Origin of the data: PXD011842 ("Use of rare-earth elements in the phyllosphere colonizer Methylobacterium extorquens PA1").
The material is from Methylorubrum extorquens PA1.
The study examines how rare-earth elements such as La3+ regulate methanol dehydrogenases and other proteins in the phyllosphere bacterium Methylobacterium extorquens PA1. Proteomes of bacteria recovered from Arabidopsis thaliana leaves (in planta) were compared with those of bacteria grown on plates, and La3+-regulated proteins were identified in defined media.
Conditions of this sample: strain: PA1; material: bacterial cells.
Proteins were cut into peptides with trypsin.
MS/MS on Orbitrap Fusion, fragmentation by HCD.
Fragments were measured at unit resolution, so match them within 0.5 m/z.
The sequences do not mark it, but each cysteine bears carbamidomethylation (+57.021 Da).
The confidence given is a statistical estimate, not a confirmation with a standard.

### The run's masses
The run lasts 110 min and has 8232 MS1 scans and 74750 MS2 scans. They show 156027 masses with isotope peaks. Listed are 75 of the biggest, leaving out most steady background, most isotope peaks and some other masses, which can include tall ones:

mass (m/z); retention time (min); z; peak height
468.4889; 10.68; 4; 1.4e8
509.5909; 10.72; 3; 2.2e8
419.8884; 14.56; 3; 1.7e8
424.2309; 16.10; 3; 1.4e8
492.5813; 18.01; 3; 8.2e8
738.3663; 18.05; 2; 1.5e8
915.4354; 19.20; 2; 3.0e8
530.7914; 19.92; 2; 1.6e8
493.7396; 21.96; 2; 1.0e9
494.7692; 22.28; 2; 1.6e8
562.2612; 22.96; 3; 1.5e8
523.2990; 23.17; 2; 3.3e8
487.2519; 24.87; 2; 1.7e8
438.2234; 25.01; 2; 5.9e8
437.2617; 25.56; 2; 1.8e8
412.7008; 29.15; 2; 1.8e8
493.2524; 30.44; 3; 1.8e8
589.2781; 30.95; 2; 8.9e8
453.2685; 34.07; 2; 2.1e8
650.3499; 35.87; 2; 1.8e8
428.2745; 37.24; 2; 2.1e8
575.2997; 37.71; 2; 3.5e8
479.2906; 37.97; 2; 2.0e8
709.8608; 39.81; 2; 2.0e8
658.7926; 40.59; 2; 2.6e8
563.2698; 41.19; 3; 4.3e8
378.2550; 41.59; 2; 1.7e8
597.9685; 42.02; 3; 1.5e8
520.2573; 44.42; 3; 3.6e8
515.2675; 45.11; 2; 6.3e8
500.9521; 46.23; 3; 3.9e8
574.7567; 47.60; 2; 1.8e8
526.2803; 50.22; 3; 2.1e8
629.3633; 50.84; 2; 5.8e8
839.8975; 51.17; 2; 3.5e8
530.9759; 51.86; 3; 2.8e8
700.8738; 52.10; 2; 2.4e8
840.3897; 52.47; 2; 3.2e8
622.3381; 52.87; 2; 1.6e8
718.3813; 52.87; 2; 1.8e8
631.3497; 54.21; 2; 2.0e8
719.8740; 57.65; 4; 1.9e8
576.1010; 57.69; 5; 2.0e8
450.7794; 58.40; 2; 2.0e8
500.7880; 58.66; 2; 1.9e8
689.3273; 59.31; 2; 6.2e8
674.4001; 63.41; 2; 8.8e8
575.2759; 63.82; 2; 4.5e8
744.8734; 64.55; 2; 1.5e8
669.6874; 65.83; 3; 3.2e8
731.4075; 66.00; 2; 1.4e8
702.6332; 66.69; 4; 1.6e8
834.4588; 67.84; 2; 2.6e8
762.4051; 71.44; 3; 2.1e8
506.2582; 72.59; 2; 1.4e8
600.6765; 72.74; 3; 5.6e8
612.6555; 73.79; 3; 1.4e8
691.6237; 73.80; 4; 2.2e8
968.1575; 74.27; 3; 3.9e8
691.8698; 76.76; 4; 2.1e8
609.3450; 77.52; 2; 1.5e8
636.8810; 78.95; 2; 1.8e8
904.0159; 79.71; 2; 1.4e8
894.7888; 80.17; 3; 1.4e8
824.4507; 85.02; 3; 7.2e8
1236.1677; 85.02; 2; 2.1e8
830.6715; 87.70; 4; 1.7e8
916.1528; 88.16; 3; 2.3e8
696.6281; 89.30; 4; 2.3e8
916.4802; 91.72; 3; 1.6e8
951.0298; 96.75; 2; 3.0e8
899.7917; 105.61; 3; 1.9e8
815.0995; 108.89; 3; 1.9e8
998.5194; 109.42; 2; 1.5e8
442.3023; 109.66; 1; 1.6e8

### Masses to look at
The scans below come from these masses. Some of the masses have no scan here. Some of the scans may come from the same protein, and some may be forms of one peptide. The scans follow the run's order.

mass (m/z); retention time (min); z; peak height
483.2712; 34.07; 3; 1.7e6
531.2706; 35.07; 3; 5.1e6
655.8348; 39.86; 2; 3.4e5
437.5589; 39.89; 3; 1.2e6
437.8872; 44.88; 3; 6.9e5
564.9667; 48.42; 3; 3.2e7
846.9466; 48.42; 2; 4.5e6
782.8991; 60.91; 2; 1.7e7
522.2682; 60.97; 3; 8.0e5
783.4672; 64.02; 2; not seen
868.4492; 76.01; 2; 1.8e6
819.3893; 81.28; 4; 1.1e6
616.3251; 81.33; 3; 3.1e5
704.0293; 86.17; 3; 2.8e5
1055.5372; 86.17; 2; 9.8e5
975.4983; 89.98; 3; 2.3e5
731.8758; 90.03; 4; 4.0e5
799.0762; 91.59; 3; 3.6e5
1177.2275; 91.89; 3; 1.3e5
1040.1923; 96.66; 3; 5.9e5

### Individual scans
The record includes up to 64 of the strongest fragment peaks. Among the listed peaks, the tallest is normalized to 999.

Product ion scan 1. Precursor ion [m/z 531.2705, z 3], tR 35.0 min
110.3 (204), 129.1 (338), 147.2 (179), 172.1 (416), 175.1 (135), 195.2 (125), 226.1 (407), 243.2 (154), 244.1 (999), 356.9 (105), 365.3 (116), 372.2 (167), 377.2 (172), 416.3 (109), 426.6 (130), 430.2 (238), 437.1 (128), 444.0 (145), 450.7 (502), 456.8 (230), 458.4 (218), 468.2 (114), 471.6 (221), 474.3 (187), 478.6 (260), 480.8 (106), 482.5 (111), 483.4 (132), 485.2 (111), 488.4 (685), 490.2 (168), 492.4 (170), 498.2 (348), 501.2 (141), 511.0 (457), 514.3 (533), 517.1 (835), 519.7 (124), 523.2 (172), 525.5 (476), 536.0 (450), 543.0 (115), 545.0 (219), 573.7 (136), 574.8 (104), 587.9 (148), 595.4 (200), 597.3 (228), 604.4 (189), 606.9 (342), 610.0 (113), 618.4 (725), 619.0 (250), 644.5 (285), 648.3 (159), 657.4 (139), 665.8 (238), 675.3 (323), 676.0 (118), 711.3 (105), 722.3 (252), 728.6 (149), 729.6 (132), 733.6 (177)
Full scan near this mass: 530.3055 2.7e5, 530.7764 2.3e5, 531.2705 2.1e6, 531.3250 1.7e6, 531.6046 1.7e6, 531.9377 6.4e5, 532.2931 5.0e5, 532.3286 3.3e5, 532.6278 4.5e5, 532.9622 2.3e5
Explained peaks: none
Peptide call: no reliable match

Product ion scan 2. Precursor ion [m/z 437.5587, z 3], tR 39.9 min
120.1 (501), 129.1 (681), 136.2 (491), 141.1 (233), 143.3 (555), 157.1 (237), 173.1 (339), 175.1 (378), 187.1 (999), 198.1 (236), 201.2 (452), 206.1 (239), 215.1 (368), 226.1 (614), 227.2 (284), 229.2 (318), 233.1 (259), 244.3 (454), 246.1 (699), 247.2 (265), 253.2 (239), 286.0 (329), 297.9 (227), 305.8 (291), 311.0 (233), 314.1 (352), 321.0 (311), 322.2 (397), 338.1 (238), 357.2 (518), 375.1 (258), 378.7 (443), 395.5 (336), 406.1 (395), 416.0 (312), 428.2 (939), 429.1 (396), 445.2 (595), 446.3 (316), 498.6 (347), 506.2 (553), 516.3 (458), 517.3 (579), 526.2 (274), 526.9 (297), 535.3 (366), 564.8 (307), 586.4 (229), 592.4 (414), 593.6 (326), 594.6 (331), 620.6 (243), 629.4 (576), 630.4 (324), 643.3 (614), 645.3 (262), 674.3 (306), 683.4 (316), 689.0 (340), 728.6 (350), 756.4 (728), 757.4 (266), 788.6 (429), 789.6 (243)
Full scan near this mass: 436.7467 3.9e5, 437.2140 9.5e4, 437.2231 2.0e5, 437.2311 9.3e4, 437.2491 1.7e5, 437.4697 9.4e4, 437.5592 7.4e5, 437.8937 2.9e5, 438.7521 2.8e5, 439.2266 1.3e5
Explained peaks: y_1 = 175.1 | y_4 = 506.2 | y_5 = 643.3 | y_6 = 756.4 | y_6++ = 378.7 | y_7++ = 428.2 | y_9++ = 535.3 | y_11++ = 620.6 | b_2 = 129.1 | b_4 = 357.2 | y_1-H2O = 157.1 | y_6 13C = 757.4
Peptide call: AGIDVVLHCNGR
Reliability: 99%
Source protein: beta-N-acetylhexosaminidase (Mchl_3707, B7KWG9, Methylorubrum extorquens)

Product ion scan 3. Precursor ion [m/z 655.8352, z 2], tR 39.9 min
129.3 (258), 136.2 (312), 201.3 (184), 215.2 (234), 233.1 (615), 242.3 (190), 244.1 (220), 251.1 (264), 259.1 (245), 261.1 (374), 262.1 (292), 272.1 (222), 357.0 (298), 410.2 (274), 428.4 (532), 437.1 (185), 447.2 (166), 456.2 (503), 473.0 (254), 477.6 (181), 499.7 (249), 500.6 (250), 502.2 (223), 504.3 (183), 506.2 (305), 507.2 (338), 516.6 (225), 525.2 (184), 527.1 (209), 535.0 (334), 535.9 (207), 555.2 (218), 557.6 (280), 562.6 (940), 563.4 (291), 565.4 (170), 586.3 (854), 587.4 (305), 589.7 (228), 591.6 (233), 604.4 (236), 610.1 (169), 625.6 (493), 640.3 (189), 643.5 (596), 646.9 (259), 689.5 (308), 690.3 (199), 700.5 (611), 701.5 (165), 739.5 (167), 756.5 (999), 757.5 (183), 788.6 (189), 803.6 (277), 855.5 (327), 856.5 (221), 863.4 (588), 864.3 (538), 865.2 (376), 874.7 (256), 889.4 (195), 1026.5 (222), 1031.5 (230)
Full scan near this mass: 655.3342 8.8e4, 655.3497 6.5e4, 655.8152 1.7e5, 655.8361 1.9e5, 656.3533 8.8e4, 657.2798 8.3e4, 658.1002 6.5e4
The same neutral mass as scan 2, in a different charge state and at about the same time. Recurring here: scan 2's b_2, b_4, y_4, y_5, y_6 and y_7++.
Explained peaks: y_4 = 506.2 | y_5 = 643.5 | y_6 = 756.5 | y_7 = 855.5 | y_7++ = 428.4 | b_2 = 129.3 | b_3 = 242.3 | b_4 = 357.0 | b_5 = 456.2 | b_6 = 555.2 | y_2-NH3 = 215.2 | precursor-H2O++ = 646.9 | y_6 13C = 757.5 | y_7 13C = 856.5
Peptide call: AGIDVVLHCNGR
Reliability: 99%
Source protein: beta-N-acetylhexosaminidase (Mchl_3707, B7KWG9, Methylorubrum extorquens)

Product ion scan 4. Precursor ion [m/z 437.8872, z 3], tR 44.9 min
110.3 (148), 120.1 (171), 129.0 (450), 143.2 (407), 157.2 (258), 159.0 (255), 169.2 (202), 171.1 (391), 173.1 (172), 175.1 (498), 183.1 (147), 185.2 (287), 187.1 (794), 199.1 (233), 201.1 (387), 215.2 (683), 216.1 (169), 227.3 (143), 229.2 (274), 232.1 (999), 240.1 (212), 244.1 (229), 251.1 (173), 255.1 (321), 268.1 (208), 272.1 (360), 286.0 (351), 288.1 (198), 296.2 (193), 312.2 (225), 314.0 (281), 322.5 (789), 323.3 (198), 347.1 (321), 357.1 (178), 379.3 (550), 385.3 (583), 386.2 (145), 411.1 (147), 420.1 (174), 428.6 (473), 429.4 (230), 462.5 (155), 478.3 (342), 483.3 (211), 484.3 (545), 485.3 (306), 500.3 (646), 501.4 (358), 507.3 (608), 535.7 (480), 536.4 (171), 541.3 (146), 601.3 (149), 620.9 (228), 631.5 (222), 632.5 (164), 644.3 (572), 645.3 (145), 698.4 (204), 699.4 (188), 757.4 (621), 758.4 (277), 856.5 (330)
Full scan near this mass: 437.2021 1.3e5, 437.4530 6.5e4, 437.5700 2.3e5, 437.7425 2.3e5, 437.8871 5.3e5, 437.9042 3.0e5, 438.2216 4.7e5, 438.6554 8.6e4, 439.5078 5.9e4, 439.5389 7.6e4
Relative to scan 3, the neutral mass is about 0.98 Da heavier. Shared peaks include that scan's b_2, b_4 and y_7++.
Explained peaks: y_1 = 175.1 | y_2 = 232.1 | y_3 = 347.1 | y_4 = 507.3 | y_5 = 644.3 | y_6 = 757.4 | y_6++ = 379.3 | y_7 = 856.5 | y_7++ = 428.6 | y_8++ = 478.3 | y_9++ = 535.7 | y_11++ = 620.9 | b_2 = 129.0 | b_4 = 357.1 | b_9++ = 483.3 | y_1-H2O = 157.2 | imm(H) = 110.3 | y_5 13C = 645.3 | y_6 13C = 758.4
Peptide call: AGIDVVLHCN[Deamidated]GR
Reliability: 99%
Source protein: beta-N-acetylhexosaminidase (Mchl_3707, B7KWG9, Methylorubrum extorquens)

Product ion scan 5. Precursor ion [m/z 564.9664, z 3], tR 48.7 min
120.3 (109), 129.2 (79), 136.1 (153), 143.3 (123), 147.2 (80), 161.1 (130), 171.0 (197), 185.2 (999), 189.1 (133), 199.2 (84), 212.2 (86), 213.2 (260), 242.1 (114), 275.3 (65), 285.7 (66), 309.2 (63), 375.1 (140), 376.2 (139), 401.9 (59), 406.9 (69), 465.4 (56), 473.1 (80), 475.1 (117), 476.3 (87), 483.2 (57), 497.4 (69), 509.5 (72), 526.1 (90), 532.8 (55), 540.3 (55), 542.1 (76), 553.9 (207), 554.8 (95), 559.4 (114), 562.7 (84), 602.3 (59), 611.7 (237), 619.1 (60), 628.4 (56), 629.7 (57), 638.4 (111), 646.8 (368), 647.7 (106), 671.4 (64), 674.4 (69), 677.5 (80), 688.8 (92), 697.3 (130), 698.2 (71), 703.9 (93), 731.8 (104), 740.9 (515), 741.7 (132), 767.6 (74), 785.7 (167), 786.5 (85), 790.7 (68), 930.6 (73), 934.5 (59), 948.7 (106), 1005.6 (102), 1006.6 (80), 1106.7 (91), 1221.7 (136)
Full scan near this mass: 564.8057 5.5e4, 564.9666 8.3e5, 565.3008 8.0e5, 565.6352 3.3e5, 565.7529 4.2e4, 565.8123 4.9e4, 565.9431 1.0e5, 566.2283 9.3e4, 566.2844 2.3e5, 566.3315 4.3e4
Explained peaks: y_1 = 147.2 | y_2 = 275.3 | y_5 = 638.4 | y_6 = 785.7 | y_7 = 948.7 | y_7++ = 475.1 | y_8 = 1005.6 | y_9 = 1106.7 | y_9++ = 553.9 | y_10 = 1221.7 | y_10++ = 611.7 | y_11++ = 646.8 | y_12++ = 697.3 | y_12+++ = 465.4 | y_13++ = 740.9 | y_14++ = 790.7 | b_2 = 213.2 | y_6-H2O = 767.6 | y_7-H2O = 930.6 | y_10-H2O++ = 602.3 | a_2 = 185.2 | imm(F) = 120.3 | imm(Y) = 136.1 | y_6 13C = 786.5 | y_8 13C = 1006.6
Peptide call: LVSTADTGYFYVTKK
Reliability: 99%
Source protein: Large ribosomal subunit protein bL33 (rpmG, A9W3L4, Methylorubrum extorquens)

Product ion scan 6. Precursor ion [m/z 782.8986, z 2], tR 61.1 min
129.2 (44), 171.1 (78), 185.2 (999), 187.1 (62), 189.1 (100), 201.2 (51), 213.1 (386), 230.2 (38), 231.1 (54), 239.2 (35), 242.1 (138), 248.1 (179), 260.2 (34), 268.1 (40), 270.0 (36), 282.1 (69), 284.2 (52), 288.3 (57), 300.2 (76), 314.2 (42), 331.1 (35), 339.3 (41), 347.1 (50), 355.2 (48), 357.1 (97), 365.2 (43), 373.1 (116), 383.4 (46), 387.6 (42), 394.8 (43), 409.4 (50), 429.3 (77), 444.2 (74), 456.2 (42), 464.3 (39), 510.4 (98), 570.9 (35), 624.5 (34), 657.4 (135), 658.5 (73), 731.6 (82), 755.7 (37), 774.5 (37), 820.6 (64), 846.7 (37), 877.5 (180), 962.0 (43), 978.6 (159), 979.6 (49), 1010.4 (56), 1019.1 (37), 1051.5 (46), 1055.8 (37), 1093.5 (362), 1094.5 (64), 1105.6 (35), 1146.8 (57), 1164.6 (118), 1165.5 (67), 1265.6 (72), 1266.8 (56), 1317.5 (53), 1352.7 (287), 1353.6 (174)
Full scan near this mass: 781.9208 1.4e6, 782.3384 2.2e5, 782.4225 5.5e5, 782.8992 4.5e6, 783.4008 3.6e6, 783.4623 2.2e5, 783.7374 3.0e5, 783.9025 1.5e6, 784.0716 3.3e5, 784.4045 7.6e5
Against scan 5, this peptide measures about 128.09 Da lighter. Shared peaks include that scan's b_2. Shifted by that mass: that scan's y_5 to 510.4 (y_4 here), y_6 to 657.4 (y_5 here), y_7 to 820.6 (y_6 here), y_8 to 877.5 (y_7 here), y_9 to 978.6 (y_8 here).
Explained peaks: y_2 = 248.1 | y_4 = 510.4 | y_5 = 657.4 | y_6 = 820.6 | y_7 = 877.5 | y_8 = 978.6 | y_9 = 1093.5 | y_10 = 1164.6 | y_11 = 1265.6 | y_12 = 1352.7 | b_2 = 213.1 | b_3 = 300.2 | b_12 = 1317.5 | y_1-H2O = 129.2 | y_2-H2O = 230.2 | y_2-NH3 = 231.1 | b_4-H2O = 383.4 | a_2 = 185.2 | y_5 13C = 658.5 | y_8 13C = 979.6 | y_9 13C = 1094.5 | y_10 13C = 1165.5 | y_11 13C = 1266.8 | y_12 13C = 1353.6
Peptide call: LVSTADTGYFYVTK
Reliability: 99%
Source protein: Large ribosomal subunit protein bL33 (rpmG, A9W3L4, Methylorubrum extorquens)

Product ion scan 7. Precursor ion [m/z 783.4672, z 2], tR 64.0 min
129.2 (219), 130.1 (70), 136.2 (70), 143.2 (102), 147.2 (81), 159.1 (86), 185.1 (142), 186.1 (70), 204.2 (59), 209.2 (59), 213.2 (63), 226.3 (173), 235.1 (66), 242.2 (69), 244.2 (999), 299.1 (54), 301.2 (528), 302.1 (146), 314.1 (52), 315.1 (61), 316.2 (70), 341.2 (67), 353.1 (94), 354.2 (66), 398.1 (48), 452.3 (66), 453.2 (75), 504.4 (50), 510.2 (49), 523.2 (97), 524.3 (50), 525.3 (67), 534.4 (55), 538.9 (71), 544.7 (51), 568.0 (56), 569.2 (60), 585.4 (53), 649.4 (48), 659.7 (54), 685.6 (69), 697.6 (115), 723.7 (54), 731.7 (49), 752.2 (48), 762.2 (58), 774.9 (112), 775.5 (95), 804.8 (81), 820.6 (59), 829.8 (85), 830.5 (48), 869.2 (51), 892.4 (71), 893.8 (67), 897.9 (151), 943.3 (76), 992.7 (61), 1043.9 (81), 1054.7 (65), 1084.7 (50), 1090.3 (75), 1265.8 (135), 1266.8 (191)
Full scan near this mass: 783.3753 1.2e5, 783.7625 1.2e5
Explained peaks: y_1 = 147.2 | y_2 = 204.2 | y_3 = 301.2 | b_2 = 226.3 | b_7 = 697.6 | b_12 = 1265.8 | y_1-H2O = 129.2 | b_2-NH3 = 209.2 | precursor-H2O++ = 774.9
Peptide call: KPTGTLVLDNLLPGK
Reliability: 90%
Source protein: Ferredoxin--NADP reductase (fpr, A0A1S1P015, Methylorubrum extorquens)

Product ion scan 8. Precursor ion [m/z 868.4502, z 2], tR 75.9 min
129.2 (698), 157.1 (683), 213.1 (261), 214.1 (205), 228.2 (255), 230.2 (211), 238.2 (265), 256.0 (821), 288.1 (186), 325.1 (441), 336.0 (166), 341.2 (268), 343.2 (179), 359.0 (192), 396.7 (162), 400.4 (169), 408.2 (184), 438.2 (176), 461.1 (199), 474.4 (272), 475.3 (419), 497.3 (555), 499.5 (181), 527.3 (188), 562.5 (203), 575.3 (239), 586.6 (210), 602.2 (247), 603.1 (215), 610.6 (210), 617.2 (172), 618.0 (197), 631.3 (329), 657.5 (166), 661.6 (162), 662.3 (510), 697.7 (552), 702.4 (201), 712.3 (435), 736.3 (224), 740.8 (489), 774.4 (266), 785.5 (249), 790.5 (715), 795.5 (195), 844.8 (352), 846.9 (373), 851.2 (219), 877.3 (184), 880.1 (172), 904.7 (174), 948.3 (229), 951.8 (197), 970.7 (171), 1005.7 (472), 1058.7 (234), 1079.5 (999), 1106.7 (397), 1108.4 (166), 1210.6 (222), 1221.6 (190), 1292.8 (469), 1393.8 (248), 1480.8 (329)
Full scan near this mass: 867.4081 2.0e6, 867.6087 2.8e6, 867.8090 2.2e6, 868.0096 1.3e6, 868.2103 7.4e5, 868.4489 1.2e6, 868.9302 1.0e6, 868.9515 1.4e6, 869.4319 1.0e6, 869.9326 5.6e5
Against scan 5, this peptide measures about 43.01 Da heavier. Recurring here: that scan's y_6, y_8, y_9, y_10, y_12++, y_13++ and y_14++.
Explained peaks: y_4 = 475.3 | y_6 = 785.5 | y_8 = 1005.7 | y_9 = 1106.7 | y_10 = 1221.6 | y_11 = 1292.8 | y_12 = 1393.8 | y_12++ = 697.7 | y_13 = 1480.8 | y_13++ = 740.8 | y_14++ = 790.5 | b_1 = 157.1 | b_3 = 343.2 | b_14++ = 795.5 | b_2-H2O = 238.2 | b_5-H2O = 497.3 | a_1 = 129.2 | a_2 = 228.2
Peptide call: [Carbamyl]-LVSTADTGYFYVTKK
Reliability: 90%
Source protein: Large ribosomal subunit protein bL33 (rpmG, A9W3L4, Methylorubrum extorquens)

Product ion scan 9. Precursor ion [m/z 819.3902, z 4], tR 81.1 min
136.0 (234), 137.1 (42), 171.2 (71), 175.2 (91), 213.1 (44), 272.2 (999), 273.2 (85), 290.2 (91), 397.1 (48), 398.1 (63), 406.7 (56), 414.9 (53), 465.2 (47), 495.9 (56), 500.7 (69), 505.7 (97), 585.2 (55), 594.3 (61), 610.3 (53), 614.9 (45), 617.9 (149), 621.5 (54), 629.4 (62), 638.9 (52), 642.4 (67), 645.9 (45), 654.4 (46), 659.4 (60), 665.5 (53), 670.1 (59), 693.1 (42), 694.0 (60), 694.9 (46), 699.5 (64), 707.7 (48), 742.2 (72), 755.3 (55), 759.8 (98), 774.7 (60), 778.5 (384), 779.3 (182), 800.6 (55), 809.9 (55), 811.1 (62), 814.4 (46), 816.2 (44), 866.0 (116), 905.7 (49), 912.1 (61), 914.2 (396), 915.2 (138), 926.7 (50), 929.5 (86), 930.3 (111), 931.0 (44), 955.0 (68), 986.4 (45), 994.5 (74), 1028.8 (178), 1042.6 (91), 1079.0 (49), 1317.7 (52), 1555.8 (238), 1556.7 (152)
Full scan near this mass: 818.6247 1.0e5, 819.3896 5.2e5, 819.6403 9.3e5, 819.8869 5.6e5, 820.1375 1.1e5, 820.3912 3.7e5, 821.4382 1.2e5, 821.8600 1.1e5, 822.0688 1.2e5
Explained peaks: y_1 = 175.2 | y_2 = 272.2 | y_12++ = 759.8 | y_15++ = 914.2 | y_18++ = 1042.6 | b_3 = 398.1 | b_7 = 800.6 | b_8 = 929.5 | b_8++ = 465.2 | b_12-H2O = 1317.7 | imm(Y) = 136.0
Peptide call: FLHVSTDEVYGSLPPDAFFTEESRYDPR
Reliability: 90%
Source protein: dTDP-glucose 4,6-dehydratase (rffG, A0A2N9ARY7, Methylorubrum extorquens)

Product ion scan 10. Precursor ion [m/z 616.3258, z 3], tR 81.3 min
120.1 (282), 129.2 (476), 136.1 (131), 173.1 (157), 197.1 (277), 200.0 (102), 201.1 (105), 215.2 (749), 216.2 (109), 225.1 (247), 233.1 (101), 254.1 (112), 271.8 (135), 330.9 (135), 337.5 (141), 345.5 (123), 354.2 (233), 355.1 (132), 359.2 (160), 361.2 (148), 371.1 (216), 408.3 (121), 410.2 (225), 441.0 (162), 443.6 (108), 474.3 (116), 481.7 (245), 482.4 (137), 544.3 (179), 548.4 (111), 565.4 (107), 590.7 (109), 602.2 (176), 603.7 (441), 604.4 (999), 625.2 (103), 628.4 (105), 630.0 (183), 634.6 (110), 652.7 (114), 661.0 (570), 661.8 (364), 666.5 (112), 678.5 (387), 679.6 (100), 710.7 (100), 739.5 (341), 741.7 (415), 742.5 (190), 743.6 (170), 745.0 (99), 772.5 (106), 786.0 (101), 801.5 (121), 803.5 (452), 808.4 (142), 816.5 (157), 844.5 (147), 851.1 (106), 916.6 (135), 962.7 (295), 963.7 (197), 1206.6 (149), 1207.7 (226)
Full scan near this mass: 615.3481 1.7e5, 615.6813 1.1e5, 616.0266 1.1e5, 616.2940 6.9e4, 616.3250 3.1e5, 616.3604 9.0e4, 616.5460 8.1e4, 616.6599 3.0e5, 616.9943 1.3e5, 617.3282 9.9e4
Explained peaks: y_6 = 678.5 | y_7++ = 408.3 | y_8 = 962.7 | y_8++ = 481.7 | y_10 = 1206.6 | y_10++ = 603.7 | y_11++ = 661.0 | y_12++ = 710.7 | y_12+++ = 474.3 | b_4 = 371.1 | b_9++ = 443.6 | b_15++ = 808.4 | b_2-H2O = 225.1 | a_2 = 215.2 | imm(F) = 120.1 | imm(Y) = 136.1 | y_6 13C = 679.6 | y_8 13C = 963.7
Peptide call: EIGAGVNPFFHYLAVGR
Reliability: 99%
Source protein: Glycosyltransferase 2-like domain-containing protein (TK0001_3659, A0A2N9ASD8, Methylorubrum extorquens)

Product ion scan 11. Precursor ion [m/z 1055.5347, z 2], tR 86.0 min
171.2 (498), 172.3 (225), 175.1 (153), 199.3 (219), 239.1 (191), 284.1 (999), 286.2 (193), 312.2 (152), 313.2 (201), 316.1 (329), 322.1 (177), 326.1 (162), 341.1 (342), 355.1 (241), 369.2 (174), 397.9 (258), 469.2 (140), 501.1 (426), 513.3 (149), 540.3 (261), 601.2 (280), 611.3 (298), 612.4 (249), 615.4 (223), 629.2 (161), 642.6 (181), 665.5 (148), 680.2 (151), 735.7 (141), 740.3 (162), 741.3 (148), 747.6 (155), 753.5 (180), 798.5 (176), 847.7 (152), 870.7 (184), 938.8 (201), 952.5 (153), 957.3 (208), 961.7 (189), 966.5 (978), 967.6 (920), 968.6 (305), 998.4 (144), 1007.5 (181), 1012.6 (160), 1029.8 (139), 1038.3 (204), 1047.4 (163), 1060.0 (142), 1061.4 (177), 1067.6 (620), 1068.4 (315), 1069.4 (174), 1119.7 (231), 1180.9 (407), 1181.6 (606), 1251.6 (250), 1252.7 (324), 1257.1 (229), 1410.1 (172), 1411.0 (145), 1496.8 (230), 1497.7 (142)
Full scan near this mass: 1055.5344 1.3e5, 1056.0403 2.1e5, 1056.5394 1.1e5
Explained peaks: y_1 = 175.1 | y_2 = 322.1 | y_3 = 469.2 | y_4 = 540.3 | y_5 = 611.3 | y_8 = 966.5 | y_9 = 1067.6 | y_10 = 1180.9 | y_11 = 1251.6 | y_14 = 1496.8 | b_2 = 171.2 | b_3 = 284.1 | a_4 = 369.2 | y_6 or b_8-H2O = 740.3 | y_9 13C = 1068.4 | y_14 13C = 1497.7
Peptide call: AVILGCSGTALTPEEAAFFR
Reliability: 99%
Source protein: beta-N-acetylhexosaminidase (Mchl_3707, B7KWG9, Methylorubrum extorquens)

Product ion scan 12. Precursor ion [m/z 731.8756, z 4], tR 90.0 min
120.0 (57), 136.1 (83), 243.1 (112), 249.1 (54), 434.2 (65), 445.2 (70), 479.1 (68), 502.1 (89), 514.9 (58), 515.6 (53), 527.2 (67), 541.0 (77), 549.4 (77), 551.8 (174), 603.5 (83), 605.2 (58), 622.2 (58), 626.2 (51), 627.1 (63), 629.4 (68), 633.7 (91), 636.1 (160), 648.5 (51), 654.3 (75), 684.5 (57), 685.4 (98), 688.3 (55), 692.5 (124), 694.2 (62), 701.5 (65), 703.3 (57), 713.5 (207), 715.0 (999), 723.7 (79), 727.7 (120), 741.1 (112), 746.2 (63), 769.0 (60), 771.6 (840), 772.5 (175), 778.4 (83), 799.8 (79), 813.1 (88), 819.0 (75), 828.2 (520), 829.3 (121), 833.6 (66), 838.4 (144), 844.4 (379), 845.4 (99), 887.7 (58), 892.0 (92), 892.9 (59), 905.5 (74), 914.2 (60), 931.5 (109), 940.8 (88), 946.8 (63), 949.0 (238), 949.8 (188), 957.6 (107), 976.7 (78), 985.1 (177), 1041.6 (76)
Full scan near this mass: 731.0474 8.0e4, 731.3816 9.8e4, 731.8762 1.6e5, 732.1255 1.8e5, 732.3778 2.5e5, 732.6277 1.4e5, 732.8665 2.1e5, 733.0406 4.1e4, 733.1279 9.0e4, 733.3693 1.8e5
Explained peaks: y_9++ = 551.8 | y_10++ = 633.7 | y_11++ = 715.0 | y_12++ = 771.6 | y_13++ = 828.2 | y_14++ = 892.0 | y_15++ = 949.0 | b_4 = 527.2 | b_6 = 713.5 | b_7 = 844.4 | b_8 = 957.6 | b_11++ = 636.1 | b_12++ = 692.5 | b_2-H2O = 249.1 | a_6 = 685.4 | precursor-H2O++++ = 727.7 | imm(F) = 120.0 | imm(Y) = 136.1 | b_7 13C = 845.4
Peptide call: HEFLGEMIANQLIYYPTVTREPFR
Reliability: 90%
Source protein: Ferredoxin--NADP reductase (fpr, A0A1S1P015, Methylorubrum extorquens)

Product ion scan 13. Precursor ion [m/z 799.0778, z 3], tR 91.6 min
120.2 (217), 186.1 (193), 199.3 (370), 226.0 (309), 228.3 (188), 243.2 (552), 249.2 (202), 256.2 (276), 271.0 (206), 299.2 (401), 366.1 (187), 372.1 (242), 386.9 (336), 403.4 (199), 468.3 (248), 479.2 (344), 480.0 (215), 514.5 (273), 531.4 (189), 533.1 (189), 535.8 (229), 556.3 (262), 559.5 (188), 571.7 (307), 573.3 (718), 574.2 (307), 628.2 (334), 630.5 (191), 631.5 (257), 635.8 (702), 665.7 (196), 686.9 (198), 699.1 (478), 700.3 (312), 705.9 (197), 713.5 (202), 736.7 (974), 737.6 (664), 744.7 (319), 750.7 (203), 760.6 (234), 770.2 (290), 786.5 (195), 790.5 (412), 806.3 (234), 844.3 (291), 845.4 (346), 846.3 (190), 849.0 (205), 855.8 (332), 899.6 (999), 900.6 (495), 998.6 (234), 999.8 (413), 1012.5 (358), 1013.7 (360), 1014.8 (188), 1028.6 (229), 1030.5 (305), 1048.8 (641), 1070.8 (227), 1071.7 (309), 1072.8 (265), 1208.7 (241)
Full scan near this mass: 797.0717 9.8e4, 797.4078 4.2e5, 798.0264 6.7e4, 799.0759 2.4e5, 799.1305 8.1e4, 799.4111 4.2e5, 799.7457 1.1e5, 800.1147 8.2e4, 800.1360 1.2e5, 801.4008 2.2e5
Compared with scan 12, the neutral mass is about 529.26 Da lighter. Shared peaks include that scan's b_6, b_7 and b_11++.
Explained peaks: y_5 = 573.3 | y_6 = 736.7 | y_7 = 899.6 | y_8 = 1012.5 | b_6 = 713.5 | b_7 = 844.3 | b_8++ = 479.2 | b_9 = 1028.6 | b_10++ = 571.7 | b_11++ = 635.8 | b_2-H2O = 249.2 | y_5-NH3 or a_5 = 556.3 | imm(F) = 120.2 | y_5 13C = 574.2 | y_7 13C = 900.6
Peptide call: HEFLGEMIANQLIYYPTVTR
Reliability: 99%
Source protein: Ferredoxin--NADP reductase (fpr, A0A1S1P015, Methylorubrum extorquens)

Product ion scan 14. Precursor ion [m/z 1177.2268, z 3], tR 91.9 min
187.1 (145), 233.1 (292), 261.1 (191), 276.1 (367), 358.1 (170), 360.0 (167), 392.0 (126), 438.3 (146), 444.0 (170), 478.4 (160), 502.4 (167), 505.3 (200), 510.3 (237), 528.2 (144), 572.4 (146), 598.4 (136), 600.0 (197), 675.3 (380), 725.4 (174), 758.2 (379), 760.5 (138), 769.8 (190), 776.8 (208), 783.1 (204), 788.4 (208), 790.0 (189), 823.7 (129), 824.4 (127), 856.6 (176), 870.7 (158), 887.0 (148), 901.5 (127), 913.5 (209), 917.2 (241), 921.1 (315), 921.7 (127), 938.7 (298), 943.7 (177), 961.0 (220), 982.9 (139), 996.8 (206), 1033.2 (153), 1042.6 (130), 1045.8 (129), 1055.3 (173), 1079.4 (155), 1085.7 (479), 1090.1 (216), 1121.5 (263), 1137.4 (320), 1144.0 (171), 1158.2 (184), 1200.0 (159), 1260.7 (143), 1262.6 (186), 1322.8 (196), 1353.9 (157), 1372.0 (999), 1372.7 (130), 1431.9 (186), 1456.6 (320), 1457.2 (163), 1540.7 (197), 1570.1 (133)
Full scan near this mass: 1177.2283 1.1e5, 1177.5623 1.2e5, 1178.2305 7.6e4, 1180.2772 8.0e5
Explained peaks: y_2 = 276.1 | y_15++ = 921.1 | y_20++ = 1200.0 | y_22++ = 1322.8 | y_25++ = 1456.6 | b_2 = 261.1 | b_4 = 505.3 | b_6 = 675.3 | b_7 = 788.4 | b_17++ = 996.8 | a_2 = 233.1 | b_27++ or y_27++ = 1570.1
Peptide call: LFEDIGLPNMSIENDRFMLCGSPEMIKDTR selected as M+1
Reliability: 75%
Source protein: Ferredoxin--NADP reductase (fpr, A0A1S1P015, Methylorubrum extorquens), if the peptide is right

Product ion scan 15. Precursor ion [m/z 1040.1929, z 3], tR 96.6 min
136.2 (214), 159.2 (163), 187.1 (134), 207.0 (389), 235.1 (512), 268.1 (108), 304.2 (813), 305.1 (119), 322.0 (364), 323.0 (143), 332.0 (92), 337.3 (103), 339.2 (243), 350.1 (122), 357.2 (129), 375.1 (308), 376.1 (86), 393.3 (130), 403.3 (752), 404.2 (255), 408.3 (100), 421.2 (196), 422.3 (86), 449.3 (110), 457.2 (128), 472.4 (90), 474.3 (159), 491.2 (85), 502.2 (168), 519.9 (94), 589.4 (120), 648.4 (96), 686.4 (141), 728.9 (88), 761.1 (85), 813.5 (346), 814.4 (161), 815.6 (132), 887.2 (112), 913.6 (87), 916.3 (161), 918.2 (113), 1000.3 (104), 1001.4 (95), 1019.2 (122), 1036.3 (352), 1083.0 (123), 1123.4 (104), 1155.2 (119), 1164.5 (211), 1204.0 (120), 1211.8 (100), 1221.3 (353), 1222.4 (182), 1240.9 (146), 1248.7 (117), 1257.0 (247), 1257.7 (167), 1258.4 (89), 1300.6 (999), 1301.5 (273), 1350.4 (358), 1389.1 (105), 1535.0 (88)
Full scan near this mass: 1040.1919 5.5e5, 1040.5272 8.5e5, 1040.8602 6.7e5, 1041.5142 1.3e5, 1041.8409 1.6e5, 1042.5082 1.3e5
Explained peaks: y_8 = 813.5 | y_12 = 1240.9 | y_14 = 1535.0 | y_19++ = 1083.0 | y_20++ = 1164.5 | y_21++ = 1221.3 | y_22++ = 1257.0 | y_23++ = 1300.6 | b_2 = 235.1 | b_3 = 322.0 | b_4 = 421.2 | y_20-H2O++ = 1155.2 | b_4-H2O = 403.3 | b_5-H2O = 502.2 | b_6-H2O = 589.4 | a_2 = 207.0 | a_4 = 393.3 | b_3-H2O or b_6++ = 304.2 | imm(Y) = 136.2 | b_4-H2O 13C = 404.2 | y_8 13C = 814.4
Peptide call: AYSVVSANYEEELEFFSIKVPNGPLTSK
Reliability: 90%
Source protein: Ferredoxin--NADP reductase (fpr, A0A1S1P015, Methylorubrum extorquens)

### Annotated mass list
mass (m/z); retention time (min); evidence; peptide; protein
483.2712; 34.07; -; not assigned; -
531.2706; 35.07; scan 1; not assigned; -
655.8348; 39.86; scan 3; AGIDVVLHCNGR; beta-N-acetylhexosaminidase (B7KWG9)
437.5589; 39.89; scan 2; AGIDVVLHCNGR; beta-N-acetylhexosaminidase (B7KWG9)
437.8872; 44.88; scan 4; AGIDVVLHCN[Deamidated]GR; beta-N-acetylhexosaminidase (B7KWG9)
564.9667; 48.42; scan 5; LVSTADTGYFYVTKK; rpmG
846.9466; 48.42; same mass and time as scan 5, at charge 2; LVSTADTGYFYVTKK; rpmG
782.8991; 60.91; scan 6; LVSTADTGYFYVTK; rpmG
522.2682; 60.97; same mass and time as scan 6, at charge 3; LVSTADTGYFYVTK; rpmG
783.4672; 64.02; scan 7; KPTGTLVLDNLLPGK; fpr
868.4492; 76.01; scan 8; [Carbamyl]-LVSTADTGYFYVTKK; rpmG
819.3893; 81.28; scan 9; FLHVSTDEVYGSLPPDAFFTEESRYDPR; rffG
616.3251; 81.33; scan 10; EIGAGVNPFFHYLAVGR; Glycosyltransferase 2-like domain-containing protein (A0A2N9ASD8)
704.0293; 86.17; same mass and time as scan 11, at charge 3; AVILGCSGTALTPEEAAFFR; beta-N-acetylhexosaminidase (B7KWG9)
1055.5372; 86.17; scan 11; AVILGCSGTALTPEEAAFFR; beta-N-acetylhexosaminidase (B7KWG9)
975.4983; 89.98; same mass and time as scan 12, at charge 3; HEFLGEMIANQLIYYPTVTREPFR; fpr
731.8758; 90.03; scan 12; HEFLGEMIANQLIYYPTVTREPFR; fpr
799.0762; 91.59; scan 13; HEFLGEMIANQLIYYPTVTR; fpr
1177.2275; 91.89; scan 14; LFEDIGLPNMSIENDRFMLCGSPEMIKDTR selected as M+1 (uncertain); fpr, if the peptide is right
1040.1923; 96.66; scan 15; AYSVVSANYEEELEFFSIKVPNGPLTSK; fpr

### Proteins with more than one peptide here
- Scans 2, 3, 4 and 11: 2 peptides of beta-N-acetylhexosaminidase (Mchl_3707, B7KWG9, Methylorubrum extorquens). These scans cover residues 14-33 and 280-291 of its 343 residues.
- Scans 5, 6 and 8: 2 peptides of Large ribosomal subunit protein bL33 (rpmG, A9W3L4, Methylorubrum extorquens). These scans cover residues 11-25 of its 55 residues.
- Scans 7, 12, 13 and 15: 4 peptides of Ferredoxin--NADP reductase (fpr, A0A1S1P015, Methylorubrum extorquens). These scans cover residues 52-79, 94-108 and 163-186 of its 257 residues. Scan 14 may belong here too.